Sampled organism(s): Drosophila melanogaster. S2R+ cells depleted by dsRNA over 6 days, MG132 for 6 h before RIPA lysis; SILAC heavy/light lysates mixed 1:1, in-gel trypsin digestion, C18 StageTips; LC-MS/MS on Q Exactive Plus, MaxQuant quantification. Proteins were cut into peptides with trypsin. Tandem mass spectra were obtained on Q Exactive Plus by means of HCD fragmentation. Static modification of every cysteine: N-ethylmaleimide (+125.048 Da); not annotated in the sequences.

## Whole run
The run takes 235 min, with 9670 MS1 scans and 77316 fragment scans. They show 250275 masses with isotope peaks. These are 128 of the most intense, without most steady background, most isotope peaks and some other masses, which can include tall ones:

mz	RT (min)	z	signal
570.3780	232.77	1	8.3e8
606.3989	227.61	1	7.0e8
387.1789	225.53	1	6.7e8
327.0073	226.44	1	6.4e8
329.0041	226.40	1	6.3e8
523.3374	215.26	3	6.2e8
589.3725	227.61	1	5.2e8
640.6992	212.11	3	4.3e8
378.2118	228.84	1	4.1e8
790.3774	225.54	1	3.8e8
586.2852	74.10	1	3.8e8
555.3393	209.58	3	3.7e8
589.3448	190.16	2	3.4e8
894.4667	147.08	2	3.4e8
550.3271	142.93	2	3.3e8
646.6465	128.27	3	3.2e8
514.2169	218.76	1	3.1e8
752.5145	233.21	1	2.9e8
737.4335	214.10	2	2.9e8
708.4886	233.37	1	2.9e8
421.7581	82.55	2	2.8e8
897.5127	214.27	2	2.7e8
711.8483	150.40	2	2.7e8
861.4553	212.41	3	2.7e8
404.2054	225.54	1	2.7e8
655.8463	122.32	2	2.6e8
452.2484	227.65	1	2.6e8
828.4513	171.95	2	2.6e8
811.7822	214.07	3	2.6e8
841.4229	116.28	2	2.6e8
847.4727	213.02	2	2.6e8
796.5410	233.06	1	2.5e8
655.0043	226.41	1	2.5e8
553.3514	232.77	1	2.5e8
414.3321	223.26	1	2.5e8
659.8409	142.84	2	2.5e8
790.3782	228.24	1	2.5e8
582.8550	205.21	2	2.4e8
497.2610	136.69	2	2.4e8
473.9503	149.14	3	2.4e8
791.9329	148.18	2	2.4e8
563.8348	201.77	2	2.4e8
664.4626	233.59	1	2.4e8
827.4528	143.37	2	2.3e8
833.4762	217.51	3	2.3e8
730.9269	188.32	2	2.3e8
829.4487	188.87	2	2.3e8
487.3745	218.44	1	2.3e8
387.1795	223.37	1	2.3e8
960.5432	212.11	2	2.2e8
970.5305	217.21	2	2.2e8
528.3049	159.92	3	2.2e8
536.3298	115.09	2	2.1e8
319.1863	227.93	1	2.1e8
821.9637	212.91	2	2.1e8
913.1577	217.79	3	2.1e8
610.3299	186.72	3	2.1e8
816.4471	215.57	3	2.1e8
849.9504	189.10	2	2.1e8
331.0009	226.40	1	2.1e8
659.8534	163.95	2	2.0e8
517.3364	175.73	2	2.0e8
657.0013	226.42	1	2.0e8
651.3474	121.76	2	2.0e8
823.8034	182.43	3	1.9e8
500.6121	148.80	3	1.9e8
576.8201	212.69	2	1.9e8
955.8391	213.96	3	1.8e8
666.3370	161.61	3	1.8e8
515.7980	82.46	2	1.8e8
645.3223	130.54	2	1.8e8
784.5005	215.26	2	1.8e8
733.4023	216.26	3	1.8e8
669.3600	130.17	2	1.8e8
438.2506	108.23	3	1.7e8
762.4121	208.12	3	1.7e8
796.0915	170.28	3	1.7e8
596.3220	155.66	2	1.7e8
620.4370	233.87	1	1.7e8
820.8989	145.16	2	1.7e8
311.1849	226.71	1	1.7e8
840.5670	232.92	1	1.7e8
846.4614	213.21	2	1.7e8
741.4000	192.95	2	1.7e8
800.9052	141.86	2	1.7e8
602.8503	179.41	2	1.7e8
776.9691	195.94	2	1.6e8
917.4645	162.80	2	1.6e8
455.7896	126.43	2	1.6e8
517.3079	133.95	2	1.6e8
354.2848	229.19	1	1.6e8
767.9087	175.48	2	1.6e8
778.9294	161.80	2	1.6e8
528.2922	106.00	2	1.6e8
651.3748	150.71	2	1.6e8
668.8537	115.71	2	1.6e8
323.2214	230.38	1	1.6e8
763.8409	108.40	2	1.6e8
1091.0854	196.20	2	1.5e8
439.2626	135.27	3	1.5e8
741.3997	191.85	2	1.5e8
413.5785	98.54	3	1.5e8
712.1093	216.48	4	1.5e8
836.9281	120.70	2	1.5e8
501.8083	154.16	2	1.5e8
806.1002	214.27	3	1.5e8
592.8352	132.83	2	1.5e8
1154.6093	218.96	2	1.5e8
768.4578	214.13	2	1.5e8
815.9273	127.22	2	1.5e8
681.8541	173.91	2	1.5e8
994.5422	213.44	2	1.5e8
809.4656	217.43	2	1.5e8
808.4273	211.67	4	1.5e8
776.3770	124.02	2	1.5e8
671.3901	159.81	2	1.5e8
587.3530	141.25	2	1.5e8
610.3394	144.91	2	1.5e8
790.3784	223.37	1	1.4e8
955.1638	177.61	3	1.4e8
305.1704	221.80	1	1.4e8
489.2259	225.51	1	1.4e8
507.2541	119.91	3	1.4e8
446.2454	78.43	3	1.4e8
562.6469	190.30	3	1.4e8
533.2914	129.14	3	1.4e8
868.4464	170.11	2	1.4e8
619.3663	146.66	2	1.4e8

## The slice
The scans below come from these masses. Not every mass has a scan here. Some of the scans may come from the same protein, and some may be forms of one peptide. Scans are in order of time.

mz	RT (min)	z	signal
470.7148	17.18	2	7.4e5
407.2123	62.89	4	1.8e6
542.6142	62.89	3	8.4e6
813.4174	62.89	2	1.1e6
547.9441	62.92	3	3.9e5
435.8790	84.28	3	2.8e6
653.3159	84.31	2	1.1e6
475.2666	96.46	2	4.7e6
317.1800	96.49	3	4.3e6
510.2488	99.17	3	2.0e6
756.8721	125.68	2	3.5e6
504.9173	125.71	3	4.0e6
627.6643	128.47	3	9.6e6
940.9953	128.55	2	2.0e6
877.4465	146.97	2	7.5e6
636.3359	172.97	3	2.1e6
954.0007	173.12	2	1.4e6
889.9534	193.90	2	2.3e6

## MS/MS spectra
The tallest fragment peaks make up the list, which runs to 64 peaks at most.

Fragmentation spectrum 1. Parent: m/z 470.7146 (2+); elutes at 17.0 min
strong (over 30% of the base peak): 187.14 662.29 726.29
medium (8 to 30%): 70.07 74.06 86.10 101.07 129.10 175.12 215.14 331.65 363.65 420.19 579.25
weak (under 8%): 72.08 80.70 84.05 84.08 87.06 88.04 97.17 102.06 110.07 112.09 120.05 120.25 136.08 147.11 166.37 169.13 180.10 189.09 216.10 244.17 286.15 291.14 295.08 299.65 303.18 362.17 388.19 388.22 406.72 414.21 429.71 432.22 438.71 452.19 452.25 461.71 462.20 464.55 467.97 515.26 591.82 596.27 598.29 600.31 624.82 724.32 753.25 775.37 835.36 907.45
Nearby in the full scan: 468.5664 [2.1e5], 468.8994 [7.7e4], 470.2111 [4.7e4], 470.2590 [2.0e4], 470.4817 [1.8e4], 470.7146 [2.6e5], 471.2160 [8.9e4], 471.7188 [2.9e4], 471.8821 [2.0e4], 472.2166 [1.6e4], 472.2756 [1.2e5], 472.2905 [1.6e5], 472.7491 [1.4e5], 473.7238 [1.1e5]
Fragment annotation: 74.06 a1, 84.05 immonium E-H2O, 86.10 immonium L/I, 101.07 immonium Q, 102.06 immonium E, 112.09 immonium R-NH3, 175.12 y1, 187.14 a2, 215.14 b2, 286.15 y2-NH3, 295.08 int. M(ox)M(ox), 303.18 y2, 331.65 y5-CH4SO^2, 362.17 b3, 363.65 y5^2, 388.19 y6-CH4SO^2, 414.21 y3-H2O, 420.19 y6^2, 432.22 y3, 438.71 precursor-CH4SO^2, 461.71 precursor-H2O^2, 462.20 precursor-NH3^2, 515.26 y4-CH4SO, 579.25 y4, 662.29 y5-CH4SO, 726.29 y5
Rank 1: TLM(ox)M(ox)EQR
Match probability: 99%
Lower-ranked matches: -

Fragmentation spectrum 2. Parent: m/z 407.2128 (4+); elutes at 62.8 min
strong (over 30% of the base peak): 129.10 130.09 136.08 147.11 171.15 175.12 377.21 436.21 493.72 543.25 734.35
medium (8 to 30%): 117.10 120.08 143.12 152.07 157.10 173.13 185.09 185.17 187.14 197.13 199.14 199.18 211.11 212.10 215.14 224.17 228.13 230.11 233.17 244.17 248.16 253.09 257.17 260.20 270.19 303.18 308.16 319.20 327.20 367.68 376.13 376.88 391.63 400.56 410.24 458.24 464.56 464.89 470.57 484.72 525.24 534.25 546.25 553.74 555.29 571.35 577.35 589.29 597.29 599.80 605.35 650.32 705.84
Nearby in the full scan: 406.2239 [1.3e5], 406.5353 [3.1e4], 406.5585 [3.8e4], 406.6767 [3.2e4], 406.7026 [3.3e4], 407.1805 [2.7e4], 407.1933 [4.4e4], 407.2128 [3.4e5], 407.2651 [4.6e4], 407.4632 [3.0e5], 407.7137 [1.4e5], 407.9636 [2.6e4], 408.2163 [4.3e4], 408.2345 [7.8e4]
Fragment annotation: 129.10 y1-H2O, 130.09 y1-NH3, 136.08 immonium Y, 147.11 y1, 171.15 a2, 187.14 int. TI-CO, 197.13 int. TI-H2O, 199.14 b2, 212.10 int. QT-H2O, 215.14 int. TI, 228.13 int. VQ, 230.11 int. QT, 248.16 y2, 253.09 int. DH, 319.20 y3, 327.20 b3, 367.68 y6^2, 410.24 b4-H2O, 436.21 y7^2, 484.72 y8-H2O^2, 493.72 y8^2, 534.25 y9-H2O^2, 543.25 y9^2, 597.29 y5, 599.80 y10^2, 650.32 y11^2, 705.84 y12-NH3^2, 734.35 y6
Rank 1: VVQTIVDHHYDATK
Match probability: 99%
Lower-ranked matches: -

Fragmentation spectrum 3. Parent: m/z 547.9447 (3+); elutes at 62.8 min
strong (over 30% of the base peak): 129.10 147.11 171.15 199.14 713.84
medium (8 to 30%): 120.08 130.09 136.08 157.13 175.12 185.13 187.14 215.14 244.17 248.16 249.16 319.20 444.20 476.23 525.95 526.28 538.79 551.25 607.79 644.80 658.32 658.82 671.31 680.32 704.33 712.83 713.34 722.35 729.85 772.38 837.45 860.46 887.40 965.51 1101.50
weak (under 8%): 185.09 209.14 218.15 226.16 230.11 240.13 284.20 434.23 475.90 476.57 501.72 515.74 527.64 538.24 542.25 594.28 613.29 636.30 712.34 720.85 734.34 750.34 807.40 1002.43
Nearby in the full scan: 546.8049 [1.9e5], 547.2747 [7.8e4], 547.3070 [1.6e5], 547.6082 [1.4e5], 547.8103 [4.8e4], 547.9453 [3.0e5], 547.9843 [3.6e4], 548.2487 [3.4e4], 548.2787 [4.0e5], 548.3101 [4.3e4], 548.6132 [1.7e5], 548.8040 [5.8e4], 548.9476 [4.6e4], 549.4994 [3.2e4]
Fragment annotation: 129.10 y1-H2O, 130.09 y1-NH3, 136.08 immonium Y, 147.11 y1, 171.15 a2, 187.14 int. TI-CO, 199.14 b2, 215.14 int. TI, 230.11 int. QT, 248.16 y2, 319.20 y3, 434.23 y4, 444.20 y7^2, 501.72 y8^2, 542.25 y9-H2O^2, 551.25 y9^2, 607.79 y10^2, 658.32 y11^2, 658.82 y11^2 13C, 713.34 y12-H2O^2, 713.84 y12-NH3^2, 722.35 y12^2, 750.34 y6, 887.40 y7, 1002.43 y8, 1101.50 y9
Rank 1: VVQTIVDHH(ox)YDATK
Match probability: 35%
Lower-ranked matches: VVQTIVDH(ox)HYDATK (confidence 25%); something else (confidence 40%)
The fragments leave the site open.

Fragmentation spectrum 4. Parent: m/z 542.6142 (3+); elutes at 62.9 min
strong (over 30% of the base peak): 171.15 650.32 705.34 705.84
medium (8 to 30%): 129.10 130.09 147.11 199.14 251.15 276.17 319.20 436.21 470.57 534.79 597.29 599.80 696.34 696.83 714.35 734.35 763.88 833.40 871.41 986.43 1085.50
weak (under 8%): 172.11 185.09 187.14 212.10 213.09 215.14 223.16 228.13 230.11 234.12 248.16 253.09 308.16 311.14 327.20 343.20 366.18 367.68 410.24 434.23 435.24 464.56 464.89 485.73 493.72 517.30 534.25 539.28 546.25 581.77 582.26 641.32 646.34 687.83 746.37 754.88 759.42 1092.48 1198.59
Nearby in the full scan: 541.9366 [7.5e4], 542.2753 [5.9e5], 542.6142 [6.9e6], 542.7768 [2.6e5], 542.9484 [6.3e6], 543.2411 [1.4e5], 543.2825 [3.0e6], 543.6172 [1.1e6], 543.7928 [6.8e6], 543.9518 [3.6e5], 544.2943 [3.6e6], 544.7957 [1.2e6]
Same neutral mass as scan 2, in a different charge state and at about the same time. Shared peaks include scan 2's y3, y5, y6, y6^2, y7^2, y8^2, y10^2 and y11^2.
Fragment annotation: 129.10 y1-H2O, 130.09 y1-NH3, 147.11 y1, 171.15 a2, 187.14 int. TI-CO, 199.14 b2, 212.10 int. QT-H2O, 215.14 int. TI, 228.13 int. VQ, 230.11 int. QT, 248.16 y2, 253.09 int. DH, 319.20 y3, 327.20 b3, 343.20 int. QTI, 367.68 y6^2, 410.24 b4-H2O, 434.23 y4, 436.21 y7^2, 493.72 y8^2, 534.25 y9-H2O^2, 597.29 y5, 599.80 y10^2, 641.32 y11-H2O^2, 650.32 y11^2, 705.34 y12-H2O^2, 705.84 y12-NH3^2, 714.35 y12^2, 734.35 y6, 754.88 y13-H2O^2, 763.88 y13^2, 871.41 y7, 986.43 y8, 1085.50 y9, 1198.59 y10
Rank 1: VVQTIVDHHYDATK
Match probability: 99%
Lower-ranked matches: -

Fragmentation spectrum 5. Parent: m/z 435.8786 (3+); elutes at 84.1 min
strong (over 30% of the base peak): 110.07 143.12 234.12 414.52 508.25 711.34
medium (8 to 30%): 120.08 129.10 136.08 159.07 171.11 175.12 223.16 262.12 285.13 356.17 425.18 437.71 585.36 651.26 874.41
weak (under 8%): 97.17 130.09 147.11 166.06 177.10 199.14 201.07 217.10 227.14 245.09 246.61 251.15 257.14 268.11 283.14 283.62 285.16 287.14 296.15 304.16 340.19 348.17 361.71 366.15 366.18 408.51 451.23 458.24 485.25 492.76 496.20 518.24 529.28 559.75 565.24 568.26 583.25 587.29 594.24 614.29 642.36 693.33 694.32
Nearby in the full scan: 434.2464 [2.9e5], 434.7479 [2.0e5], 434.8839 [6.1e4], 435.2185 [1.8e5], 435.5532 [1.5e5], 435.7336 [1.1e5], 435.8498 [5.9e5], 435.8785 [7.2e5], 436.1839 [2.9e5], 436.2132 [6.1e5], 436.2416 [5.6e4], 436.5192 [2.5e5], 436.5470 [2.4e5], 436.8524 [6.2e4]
Fragment annotation: 110.07 immonium H, 120.08 immonium F, 129.10 y1-H2O, 130.09 y1-NH3, 136.08 immonium Y, 143.12 a2, 147.11 y1, 171.11 b2, 234.12 y4-H2O^2, 262.12 int. NF, 285.16 b3, 356.17 y6^2, 425.18 int. NFY, 437.71 y7^2, 485.25 y4, 559.75 y9-NH3^2, 565.24 int. PESNH, 568.26 y9^2, 614.29 y5, 693.33 y6-H2O, 694.32 y6-NH3, 711.34 y6, 874.41 y7
Rank 1: GINFYPESNHK
Match probability: 99%
Lower-ranked matches: -
Probably mixed in: HIDCGM(ox)GFER, charge 3, m/z 435.85; its peaks: 175.12 y1, 251.15 b2, 304.16 y2, 366.18 b3, 451.23 y3, 508.25 y4, 594.24 b4, 651.26 b5

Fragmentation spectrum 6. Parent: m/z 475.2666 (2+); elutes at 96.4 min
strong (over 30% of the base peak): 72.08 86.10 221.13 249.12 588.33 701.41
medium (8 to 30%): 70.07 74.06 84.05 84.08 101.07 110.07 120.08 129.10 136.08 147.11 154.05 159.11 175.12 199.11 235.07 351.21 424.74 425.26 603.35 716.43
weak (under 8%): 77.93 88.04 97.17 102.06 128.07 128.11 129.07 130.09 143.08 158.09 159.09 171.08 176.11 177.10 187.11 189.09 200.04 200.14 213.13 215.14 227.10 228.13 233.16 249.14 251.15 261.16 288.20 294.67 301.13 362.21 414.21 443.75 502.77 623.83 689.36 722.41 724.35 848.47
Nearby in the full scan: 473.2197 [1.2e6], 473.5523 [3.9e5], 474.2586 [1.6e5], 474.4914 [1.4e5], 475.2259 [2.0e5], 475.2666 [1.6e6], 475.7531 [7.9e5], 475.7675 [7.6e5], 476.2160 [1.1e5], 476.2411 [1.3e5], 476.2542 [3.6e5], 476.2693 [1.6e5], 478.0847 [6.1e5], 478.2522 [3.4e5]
Fragment annotation: 74.06 a1, 86.10 immonium L/I, 110.07 immonium H, 120.08 immonium F, 136.08 immonium Y, 158.09 y1-NH3, 175.12 y1, 221.13 a2, 233.16 int. FL-CO, 249.12 b2, 251.15 int. HL, 261.16 int. FL, 288.20 y2, 294.67 y4^2, 301.13 int. YH, 351.21 y5^2, 362.21 b3, 414.21 int. LYH, 424.74 y6^2, 425.26 y3, 588.33 y4, 701.41 y5, 848.47 y6
Rank 1: TFLYHLR
Match probability: 99%
Lower-ranked matches: -

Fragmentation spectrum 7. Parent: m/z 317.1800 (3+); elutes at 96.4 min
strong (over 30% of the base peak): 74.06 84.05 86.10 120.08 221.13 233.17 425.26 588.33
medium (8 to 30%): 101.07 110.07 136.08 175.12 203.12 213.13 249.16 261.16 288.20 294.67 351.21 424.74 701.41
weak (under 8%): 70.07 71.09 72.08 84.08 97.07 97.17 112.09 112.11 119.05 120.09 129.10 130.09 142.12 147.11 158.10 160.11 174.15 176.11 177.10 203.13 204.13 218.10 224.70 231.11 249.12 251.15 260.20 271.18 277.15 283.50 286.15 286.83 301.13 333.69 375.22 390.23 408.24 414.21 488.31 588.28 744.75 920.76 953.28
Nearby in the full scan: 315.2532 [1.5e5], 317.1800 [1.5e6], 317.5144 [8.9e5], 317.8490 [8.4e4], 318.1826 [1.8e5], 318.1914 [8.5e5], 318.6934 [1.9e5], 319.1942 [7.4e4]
The same neutral mass as scan 6, at another charge and at about the same time. Recurring here: that scan's y1, y2, y3, y4, y4^2, y5, y5^2 and y6^2.
Fragment annotation: 74.06 a1, 86.10 immonium L/I, 110.07 immonium H, 112.09 immonium R-NH3, 120.08 immonium F, 136.08 immonium Y, 175.12 y1, 213.13 y3^2, 221.13 a2, 231.11 b2-H2O, 233.17 int. FL-CO, 249.12 b2, 249.16 int. LY-CO, 251.15 int. HL, 261.16 int. FL, 271.18 y2-NH3, 277.15 int. LY, 283.50 y6^3, 286.15 y4-NH3^2, 288.20 y2, 294.67 y4^2, 301.13 int. YH, 351.21 y5^2, 408.24 y3-NH3, 414.21 int. LYH, 424.74 y6^2, 425.26 y3, 588.33 y4, 701.41 y5
Rank 1: TFLYHLR
Match probability: 99%
Lower-ranked matches: -

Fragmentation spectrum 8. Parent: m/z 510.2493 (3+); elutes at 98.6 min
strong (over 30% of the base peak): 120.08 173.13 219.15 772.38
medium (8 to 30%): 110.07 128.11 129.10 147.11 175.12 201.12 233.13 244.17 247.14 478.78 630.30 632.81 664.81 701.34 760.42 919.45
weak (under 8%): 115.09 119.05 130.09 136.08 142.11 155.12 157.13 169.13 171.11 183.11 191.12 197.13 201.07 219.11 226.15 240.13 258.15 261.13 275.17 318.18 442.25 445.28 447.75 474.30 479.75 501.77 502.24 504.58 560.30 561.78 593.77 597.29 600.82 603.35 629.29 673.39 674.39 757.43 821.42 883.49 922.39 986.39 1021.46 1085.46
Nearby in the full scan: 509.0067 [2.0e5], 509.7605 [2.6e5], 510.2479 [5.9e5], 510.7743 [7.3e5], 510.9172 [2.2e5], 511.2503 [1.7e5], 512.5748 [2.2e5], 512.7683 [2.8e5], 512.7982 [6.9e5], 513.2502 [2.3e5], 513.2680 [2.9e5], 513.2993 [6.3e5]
Fragment annotation: 110.07 immonium H, 129.10 y1-H2O, 130.09 y1-NH3, 147.11 y1, 173.13 a2, 183.11 b2-H2O, 201.12 b2, 226.15 y2-H2O, 244.17 y2, 447.75 y8-CH4SO^2, 479.75 y8^2, 504.58 precursor-NH3^3, 561.78 y9-CH4SO^2, 593.77 y9^2, 597.29 y10-CH4SO^2, 603.35 y5, 629.29 y10^2, 632.81 y11-CH4SO^2, 664.81 y11^2, 674.39 y6, 757.43 y7-CH4SO, 821.42 y7, 1021.46 b9-H2O
Rank 1: TVAACHM(ox)ALM(ox)VPK
Match probability: 99%
Lower-ranked matches: -

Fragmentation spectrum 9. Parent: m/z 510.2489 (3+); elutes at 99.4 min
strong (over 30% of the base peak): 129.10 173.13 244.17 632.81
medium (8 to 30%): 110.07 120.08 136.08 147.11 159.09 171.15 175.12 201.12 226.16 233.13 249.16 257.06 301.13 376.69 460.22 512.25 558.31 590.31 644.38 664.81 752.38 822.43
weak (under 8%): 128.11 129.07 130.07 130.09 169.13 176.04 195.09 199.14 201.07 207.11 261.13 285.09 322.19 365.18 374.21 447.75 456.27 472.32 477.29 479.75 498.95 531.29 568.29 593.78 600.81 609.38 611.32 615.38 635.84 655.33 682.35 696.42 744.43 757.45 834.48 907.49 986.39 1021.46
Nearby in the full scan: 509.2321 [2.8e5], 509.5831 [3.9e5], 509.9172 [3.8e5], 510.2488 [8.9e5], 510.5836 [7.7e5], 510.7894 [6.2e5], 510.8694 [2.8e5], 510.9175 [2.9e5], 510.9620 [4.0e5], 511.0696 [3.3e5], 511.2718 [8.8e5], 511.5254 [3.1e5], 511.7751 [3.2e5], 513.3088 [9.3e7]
Same precursor as scan 8. The peaks in common include scan 8's b2, y1, y2, y8^2, y9^2 and y11^2.
Fragment annotation: 110.07 immonium H, 129.10 y1-H2O, 130.09 y1-NH3, 147.11 y1, 173.13 a2, 201.12 b2, 226.16 y2-H2O, 244.17 y2, 447.75 y8-CH4SO^2, 479.75 y8^2, 593.78 y9^2, 632.81 y11-CH4SO^2, 664.81 y11^2, 1021.46 b9-H2O
Rank 1: TVAACHM(ox)ALM(ox)VPK
Match probability: 90%
Lower-ranked matches: -

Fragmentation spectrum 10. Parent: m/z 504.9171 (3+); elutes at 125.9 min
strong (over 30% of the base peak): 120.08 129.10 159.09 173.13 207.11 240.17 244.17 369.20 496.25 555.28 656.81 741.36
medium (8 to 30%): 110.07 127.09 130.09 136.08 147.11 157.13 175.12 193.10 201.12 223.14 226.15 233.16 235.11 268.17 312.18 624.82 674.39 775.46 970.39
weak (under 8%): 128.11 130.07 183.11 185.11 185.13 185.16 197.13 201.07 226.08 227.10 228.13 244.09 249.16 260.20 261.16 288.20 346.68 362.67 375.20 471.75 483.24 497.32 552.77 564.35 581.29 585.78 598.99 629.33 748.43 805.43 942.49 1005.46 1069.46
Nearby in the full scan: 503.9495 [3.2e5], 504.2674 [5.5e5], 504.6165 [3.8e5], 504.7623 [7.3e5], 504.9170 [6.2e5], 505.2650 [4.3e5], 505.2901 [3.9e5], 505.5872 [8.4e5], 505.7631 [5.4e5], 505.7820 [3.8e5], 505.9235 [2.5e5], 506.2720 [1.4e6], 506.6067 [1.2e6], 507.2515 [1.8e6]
Relative to scan 9, this peptide measures about 16.00 Da lighter. The peaks in common include scan 9's b2, y1 and y2. Moved by the same mass, divided by the ion's charge: scan 9's y8^2 to 471.75, y9^2 to 585.78, y11^2 to 656.81.
Fragment annotation: 110.07 immonium H, 129.10 y1-H2O, 130.09 y1-NH3, 147.11 y1, 173.13 a2, 183.11 b2-H2O, 201.12 b2, 226.15 y2-H2O, 244.17 y2, 471.75 y8^2, 585.78 y9^2, 624.82 y11-CH4SO^2, 656.81 y11^2, 674.39 y6, 805.43 y7, 942.49 y8, 1005.46 b9-H2O
Rank 1: TVAACHMALM(ox)VPK
Match probability: 95%
Lower-ranked matches: -

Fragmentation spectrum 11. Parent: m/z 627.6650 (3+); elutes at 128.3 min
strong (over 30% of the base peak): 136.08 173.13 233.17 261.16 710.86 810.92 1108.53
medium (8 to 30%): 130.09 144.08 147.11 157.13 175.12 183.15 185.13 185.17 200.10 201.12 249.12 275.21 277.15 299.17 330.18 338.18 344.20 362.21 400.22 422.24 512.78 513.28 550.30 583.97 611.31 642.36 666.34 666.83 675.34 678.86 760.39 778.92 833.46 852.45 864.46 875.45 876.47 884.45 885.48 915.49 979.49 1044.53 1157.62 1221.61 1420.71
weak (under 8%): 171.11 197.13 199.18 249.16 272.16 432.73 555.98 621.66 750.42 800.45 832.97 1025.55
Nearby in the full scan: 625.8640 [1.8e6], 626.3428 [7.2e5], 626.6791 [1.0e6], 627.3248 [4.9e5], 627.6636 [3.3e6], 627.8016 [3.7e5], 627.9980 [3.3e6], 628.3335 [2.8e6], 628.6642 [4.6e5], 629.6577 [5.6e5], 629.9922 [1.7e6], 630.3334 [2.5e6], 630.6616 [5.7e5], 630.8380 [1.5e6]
Fragment annotation: 130.09 y1-NH3, 147.11 y1, 171.11 int. VA, 173.13 int. TV-CO, 200.10 int. AQ, 201.12 int. TV, 233.17 a2, 249.12 int. FT, 261.16 b2, 272.16 int. TVA, 275.21 y2, 299.17 int. VAQ, 344.20 b3-H2O, 362.21 b3, 400.22 int. TVAQ, 422.24 y3, 432.73 y7^2, 550.30 y4, 611.31 y10^2, 621.66 precursor-H2O^3, 642.36 b6-H2O, 666.34 y11-H2O^2, 666.83 y11-NH3^2, 675.34 y11^2, 678.86 y12-CH4SO^2, 710.86 y12^2, 750.42 y6, 760.39 y13^2, 778.92 y14-CH4SO^2, 810.92 y14^2, 852.45 y15-CH4SO^2, 864.46 y7, 875.45 y15-H2O^2, 884.45 y15^2, 915.49 y8-CH4SO, 979.49 y8, 1044.53 y9-CH4SO, 1108.53 y9, 1157.62 y10-CH4SO, 1221.61 y10, 1420.71 y12
Rank 1: IFTVAQIEDNSIQM(ox)KK
Match probability: 99%
Lower-ranked matches: -

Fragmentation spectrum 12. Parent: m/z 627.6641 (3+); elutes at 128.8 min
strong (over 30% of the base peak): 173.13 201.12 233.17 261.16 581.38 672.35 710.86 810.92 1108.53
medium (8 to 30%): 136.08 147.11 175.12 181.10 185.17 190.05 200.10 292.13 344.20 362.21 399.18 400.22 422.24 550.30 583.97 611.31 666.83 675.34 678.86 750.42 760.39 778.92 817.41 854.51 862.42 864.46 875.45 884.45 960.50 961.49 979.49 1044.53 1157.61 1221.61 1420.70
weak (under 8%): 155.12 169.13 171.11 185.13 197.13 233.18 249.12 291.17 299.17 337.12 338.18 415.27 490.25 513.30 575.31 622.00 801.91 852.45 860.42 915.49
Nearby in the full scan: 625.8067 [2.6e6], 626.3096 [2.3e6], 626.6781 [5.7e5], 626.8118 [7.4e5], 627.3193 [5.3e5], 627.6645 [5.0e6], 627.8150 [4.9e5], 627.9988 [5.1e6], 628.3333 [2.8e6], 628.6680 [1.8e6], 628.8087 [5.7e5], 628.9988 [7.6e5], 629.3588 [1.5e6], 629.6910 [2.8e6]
Same precursor as scan 11 and at about the same time. The peaks in common include that scan's y10, y10^2, y11^2, y12, y12^2, y13^2, y14^2 and y15^2.
Fragment annotation: 147.11 y1, 171.11 int. VA, 173.13 int. TV-CO, 200.10 int. AQ, 201.12 int. TV, 233.17 a2, 249.12 int. FT, 261.16 b2, 299.17 int. VAQ, 344.20 b3-H2O, 362.21 b3, 400.22 int. TVAQ, 422.24 y3, 490.25 y8^2, 550.30 y4, 611.31 y10^2, 666.83 y11-NH3^2, 675.34 y11^2, 678.86 y12-CH4SO^2, 710.86 y12^2, 750.42 y6, 760.39 y13^2, 778.92 y14-CH4SO^2, 801.91 y14-H2O^2, 810.92 y14^2, 852.45 y15-CH4SO^2, 864.46 y7, 875.45 y15-H2O^2, 884.45 y15^2, 915.49 y8-CH4SO, 979.49 y8, 1044.53 y9-CH4SO, 1108.53 y9, 1157.61 y10-CH4SO, 1221.61 y10, 1420.70 y12
Rank 1: IFTVAQIEDNSIQM(ox)KK
Match probability: 99%
Lower-ranked matches: -

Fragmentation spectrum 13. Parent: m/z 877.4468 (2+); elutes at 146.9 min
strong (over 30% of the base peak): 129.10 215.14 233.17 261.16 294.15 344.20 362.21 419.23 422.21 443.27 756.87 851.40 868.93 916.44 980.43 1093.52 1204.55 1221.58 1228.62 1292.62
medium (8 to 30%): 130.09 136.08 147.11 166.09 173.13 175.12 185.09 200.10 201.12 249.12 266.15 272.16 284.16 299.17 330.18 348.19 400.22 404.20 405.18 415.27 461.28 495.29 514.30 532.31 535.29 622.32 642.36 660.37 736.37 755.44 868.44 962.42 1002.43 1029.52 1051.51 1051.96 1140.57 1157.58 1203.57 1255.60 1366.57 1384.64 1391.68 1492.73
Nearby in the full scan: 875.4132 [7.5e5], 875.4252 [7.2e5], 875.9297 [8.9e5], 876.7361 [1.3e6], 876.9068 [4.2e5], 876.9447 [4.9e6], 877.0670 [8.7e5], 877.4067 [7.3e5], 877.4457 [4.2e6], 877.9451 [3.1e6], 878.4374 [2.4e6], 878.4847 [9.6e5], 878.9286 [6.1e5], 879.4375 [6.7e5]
Fragment annotation: 129.10 y1-H2O, 130.09 y1-NH3, 147.11 y1, 173.13 int. TV-CO, 200.10 int. AQ, 201.12 int. TV, 233.17 a2, 249.12 int. FT, 261.16 b2, 272.16 int. TVA, 294.15 y2, 299.17 int. VAQ, 330.18 int. FTV-H2O, 344.20 b3-H2O, 348.19 int. FTV, 362.21 b3, 400.22 int. TVAQ, 404.20 y3-H2O, 405.18 y3-NH3, 419.23 int. FTVA, 422.21 y3, 443.27 b4-H2O, 461.28 b4, 514.30 b5-H2O, 532.31 b5, 535.29 y4, 622.32 y5, 642.36 b6-H2O, 660.37 b6, 736.37 y6, 755.44 b7-H2O, 851.40 y7, 868.44 precursor-NH3^2, 916.44 y8-CH4SO, 962.42 y8-H2O, 980.43 y8, 1029.52 y9-CH4SO, 1093.52 y9, 1157.58 y10-CH4SO, 1203.57 y10-H2O, 1204.55 y10-NH3, 1221.58 y10, 1228.62 y11-CH4SO, 1292.62 y11, 1391.68 y12, 1492.73 y13
Rank 1: IFTVAQIEDNSIQM(ox)K with an M+1 precursor
Match probability: 99%
Lower-ranked matches: -

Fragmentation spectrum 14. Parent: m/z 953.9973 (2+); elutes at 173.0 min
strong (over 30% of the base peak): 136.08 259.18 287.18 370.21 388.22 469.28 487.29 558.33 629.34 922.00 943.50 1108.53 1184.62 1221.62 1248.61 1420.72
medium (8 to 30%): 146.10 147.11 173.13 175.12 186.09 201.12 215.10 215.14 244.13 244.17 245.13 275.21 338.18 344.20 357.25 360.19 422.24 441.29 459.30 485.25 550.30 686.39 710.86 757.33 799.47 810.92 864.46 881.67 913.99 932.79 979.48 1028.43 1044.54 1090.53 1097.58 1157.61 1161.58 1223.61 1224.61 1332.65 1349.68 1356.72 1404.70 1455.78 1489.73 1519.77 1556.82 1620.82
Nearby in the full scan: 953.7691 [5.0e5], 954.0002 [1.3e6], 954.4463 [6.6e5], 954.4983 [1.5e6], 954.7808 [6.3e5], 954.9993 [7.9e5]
Relative to scan 11, the neutral mass is about 26.01 Da heavier. Shared peaks include that scan's y4, y7, y8, y9, y10, y12, y12^2 and y14^2. Shifted by that mass: scan 11's b3 to 388.22.
Fragment annotation: 147.11 y1, 173.13 int. TV-CO, 201.12 int. TV, 259.18 a2, 275.21 y2, 287.18 b2, 370.21 b3-H2O, 388.22 b3, 422.24 y3, 459.30 a4, 469.28 b4-H2O, 487.29 b4, 550.30 y4, 558.33 b5, 686.39 b6, 710.86 y12^2, 799.47 b7, 810.92 y14^2, 864.46 y7, 922.00 precursor-CH4SO^2, 979.48 y8, 1044.54 y9-CH4SO, 1108.53 y9, 1157.61 y10-CH4SO, 1221.62 y10, 1332.65 y11-NH3, 1349.68 y11, 1356.72 y12-CH4SO, 1420.72 y12, 1455.78 y13-CH4SO, 1519.77 y13, 1556.82 y14-CH4SO, 1620.82 y14
Rank 1: (+26)-IFTVAQIEDNSIQM(ox)KK
Match probability: 90%
Lower-ranked matches: -

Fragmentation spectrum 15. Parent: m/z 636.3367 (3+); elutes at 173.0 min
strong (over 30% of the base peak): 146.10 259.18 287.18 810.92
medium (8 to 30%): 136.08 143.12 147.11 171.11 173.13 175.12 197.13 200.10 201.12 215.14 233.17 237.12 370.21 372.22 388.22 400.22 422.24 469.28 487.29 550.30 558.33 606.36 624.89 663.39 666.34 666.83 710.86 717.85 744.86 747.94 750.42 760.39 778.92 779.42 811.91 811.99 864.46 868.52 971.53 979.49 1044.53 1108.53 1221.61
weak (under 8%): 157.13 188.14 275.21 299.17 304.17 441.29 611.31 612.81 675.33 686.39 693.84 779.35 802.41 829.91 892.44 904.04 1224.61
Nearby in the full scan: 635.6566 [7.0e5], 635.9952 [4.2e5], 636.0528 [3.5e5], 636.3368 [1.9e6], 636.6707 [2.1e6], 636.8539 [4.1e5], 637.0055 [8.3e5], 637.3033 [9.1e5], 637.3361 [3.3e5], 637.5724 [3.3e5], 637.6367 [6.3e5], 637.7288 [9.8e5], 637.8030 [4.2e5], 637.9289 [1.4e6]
Same neutral mass as scan 14, at another charge and at about the same time. The peaks in common include that scan's y3, y4, y7, y8, y9, y10, y12^2 and y14^2.
Fragment annotation: 143.12 int. VA-CO, 147.11 y1, 171.11 int. VA, 173.13 int. TV-CO, 200.10 int. AQ, 201.12 int. TV, 259.18 a2, 275.21 y2, 287.18 b2, 299.17 int. VAQ, 370.21 b3-H2O, 388.22 b3, 400.22 int. TVAQ, 422.24 y3, 469.28 b4-H2O, 487.29 b4, 550.30 y4, 558.33 b5, 611.31 y10^2, 663.39 y5, 666.34 y11-H2O^2, 666.83 y11-NH3^2, 675.33 y11^2, 686.39 b6, 710.86 y12^2, 750.42 y6, 760.39 y13^2, 778.92 y14-CH4SO^2, 779.42 y14-CH4SO^2 13C, 802.41 y14-NH3^2, 810.92 y14^2, 864.46 y7, 979.49 y8, 1044.53 y9-CH4SO, 1108.53 y9, 1221.61 y10
Rank 1: (+26)-IFTVAQIEDNSIQM(ox)KK
Match probability: 85%
Lower-ranked matches: something else (confidence 15%)

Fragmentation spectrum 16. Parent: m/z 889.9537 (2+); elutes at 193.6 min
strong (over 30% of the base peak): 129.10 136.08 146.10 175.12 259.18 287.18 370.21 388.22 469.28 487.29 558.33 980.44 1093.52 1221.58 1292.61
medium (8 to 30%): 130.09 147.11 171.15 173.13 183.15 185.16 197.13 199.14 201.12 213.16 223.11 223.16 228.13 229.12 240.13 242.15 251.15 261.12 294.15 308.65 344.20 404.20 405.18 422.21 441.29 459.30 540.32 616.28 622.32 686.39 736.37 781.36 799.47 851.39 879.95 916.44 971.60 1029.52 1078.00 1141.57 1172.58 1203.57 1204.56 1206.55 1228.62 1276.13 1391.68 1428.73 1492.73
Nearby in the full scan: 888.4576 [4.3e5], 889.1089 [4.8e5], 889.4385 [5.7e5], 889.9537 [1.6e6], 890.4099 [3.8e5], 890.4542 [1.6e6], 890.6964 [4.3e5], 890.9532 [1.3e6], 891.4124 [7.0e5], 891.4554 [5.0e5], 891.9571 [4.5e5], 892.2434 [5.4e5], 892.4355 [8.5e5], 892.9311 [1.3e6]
Compared with scan 14, this peptide measures about 128.09 Da lighter. Recurring here: that scan's b2, b3, b4, b5, b6, b7 and y1. Moved by the same mass: that scan's y3 to 294.15 (y2 here), y4 to 422.21 (y3 here), y7 to 736.37 (y6 here), y8 to 851.39 (y7 here), y9 to 980.44 (y8 here).
Fragment annotation: 129.10 y1-H2O, 130.09 y1-NH3, 147.11 y1, 173.13 int. TV-CO, 201.12 int. TV, 242.15 int. QI, 259.18 a2, 287.18 b2, 294.15 y2, 370.21 b3-H2O, 388.22 b3, 404.20 y3-H2O, 405.18 y3-NH3, 422.21 y3, 459.30 a4, 469.28 b4-H2O, 487.29 b4, 540.32 b5-H2O, 558.33 b5, 622.32 y5, 686.39 b6, 736.37 y6, 799.47 b7, 851.39 y7, 916.44 y8-CH4SO, 980.44 y8, 1029.52 y9-CH4SO, 1093.52 y9, 1203.57 y10-H2O, 1204.56 y10-NH3, 1221.58 y10, 1228.62 y11-CH4SO, 1292.61 y11, 1391.68 y12, 1428.73 y13-CH4SO, 1492.73 y13
Rank 1: (+26)-IFTVAQIEDNSIQM(ox)K
Match probability: 85%
Lower-ranked matches: something else (confidence 15%)

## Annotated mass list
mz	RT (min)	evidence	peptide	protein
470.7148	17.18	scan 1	TLM(ox)M(ox)EQR	kcc
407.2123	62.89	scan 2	VVQTIVDHHYDATK	kcc
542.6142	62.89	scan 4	VVQTIVDHHYDATK	kcc
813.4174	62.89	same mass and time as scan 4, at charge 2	VVQTIVDHHYDATK	kcc
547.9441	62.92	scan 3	VVQTIVDHH(ox)YDATK (only a guess)	kcc, if the peptide is right
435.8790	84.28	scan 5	GINFYPESNHK	kcc
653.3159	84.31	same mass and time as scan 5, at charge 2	GINFYPESNHK	kcc
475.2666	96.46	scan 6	TFLYHLR	kcc
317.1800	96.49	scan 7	TFLYHLR	kcc
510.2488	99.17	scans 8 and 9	TVAACHM(ox)ALM(ox)VPK	kcc
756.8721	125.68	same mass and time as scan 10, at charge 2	TVAACHMALM(ox)VPK	kcc
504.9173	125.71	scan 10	TVAACHMALM(ox)VPK	kcc
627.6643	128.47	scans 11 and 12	IFTVAQIEDNSIQM(ox)KK	kcc
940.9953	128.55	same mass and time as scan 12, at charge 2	IFTVAQIEDNSIQM(ox)KK	kcc
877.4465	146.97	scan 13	IFTVAQIEDNSIQM(ox)K with an M+1 precursor	kcc
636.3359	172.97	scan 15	(+26)-IFTVAQIEDNSIQM(ox)KK	kcc
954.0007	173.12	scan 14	(+26)-IFTVAQIEDNSIQM(ox)KK	kcc
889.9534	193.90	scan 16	(+26)-IFTVAQIEDNSIQM(ox)K	kcc

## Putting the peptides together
- Scans 1, 2, 4, 5, 6, 7, 8, 9, 10, 11, 12, 13, 14, 15 and 16: 7 peptides of Kazachoc, isoform D (kcc, Q8MLQ5). These scans cover residues 791-814, 851-866, 870-876, 899-905 and 922-935 of its 1074 residues. Scan 3 may belong here too.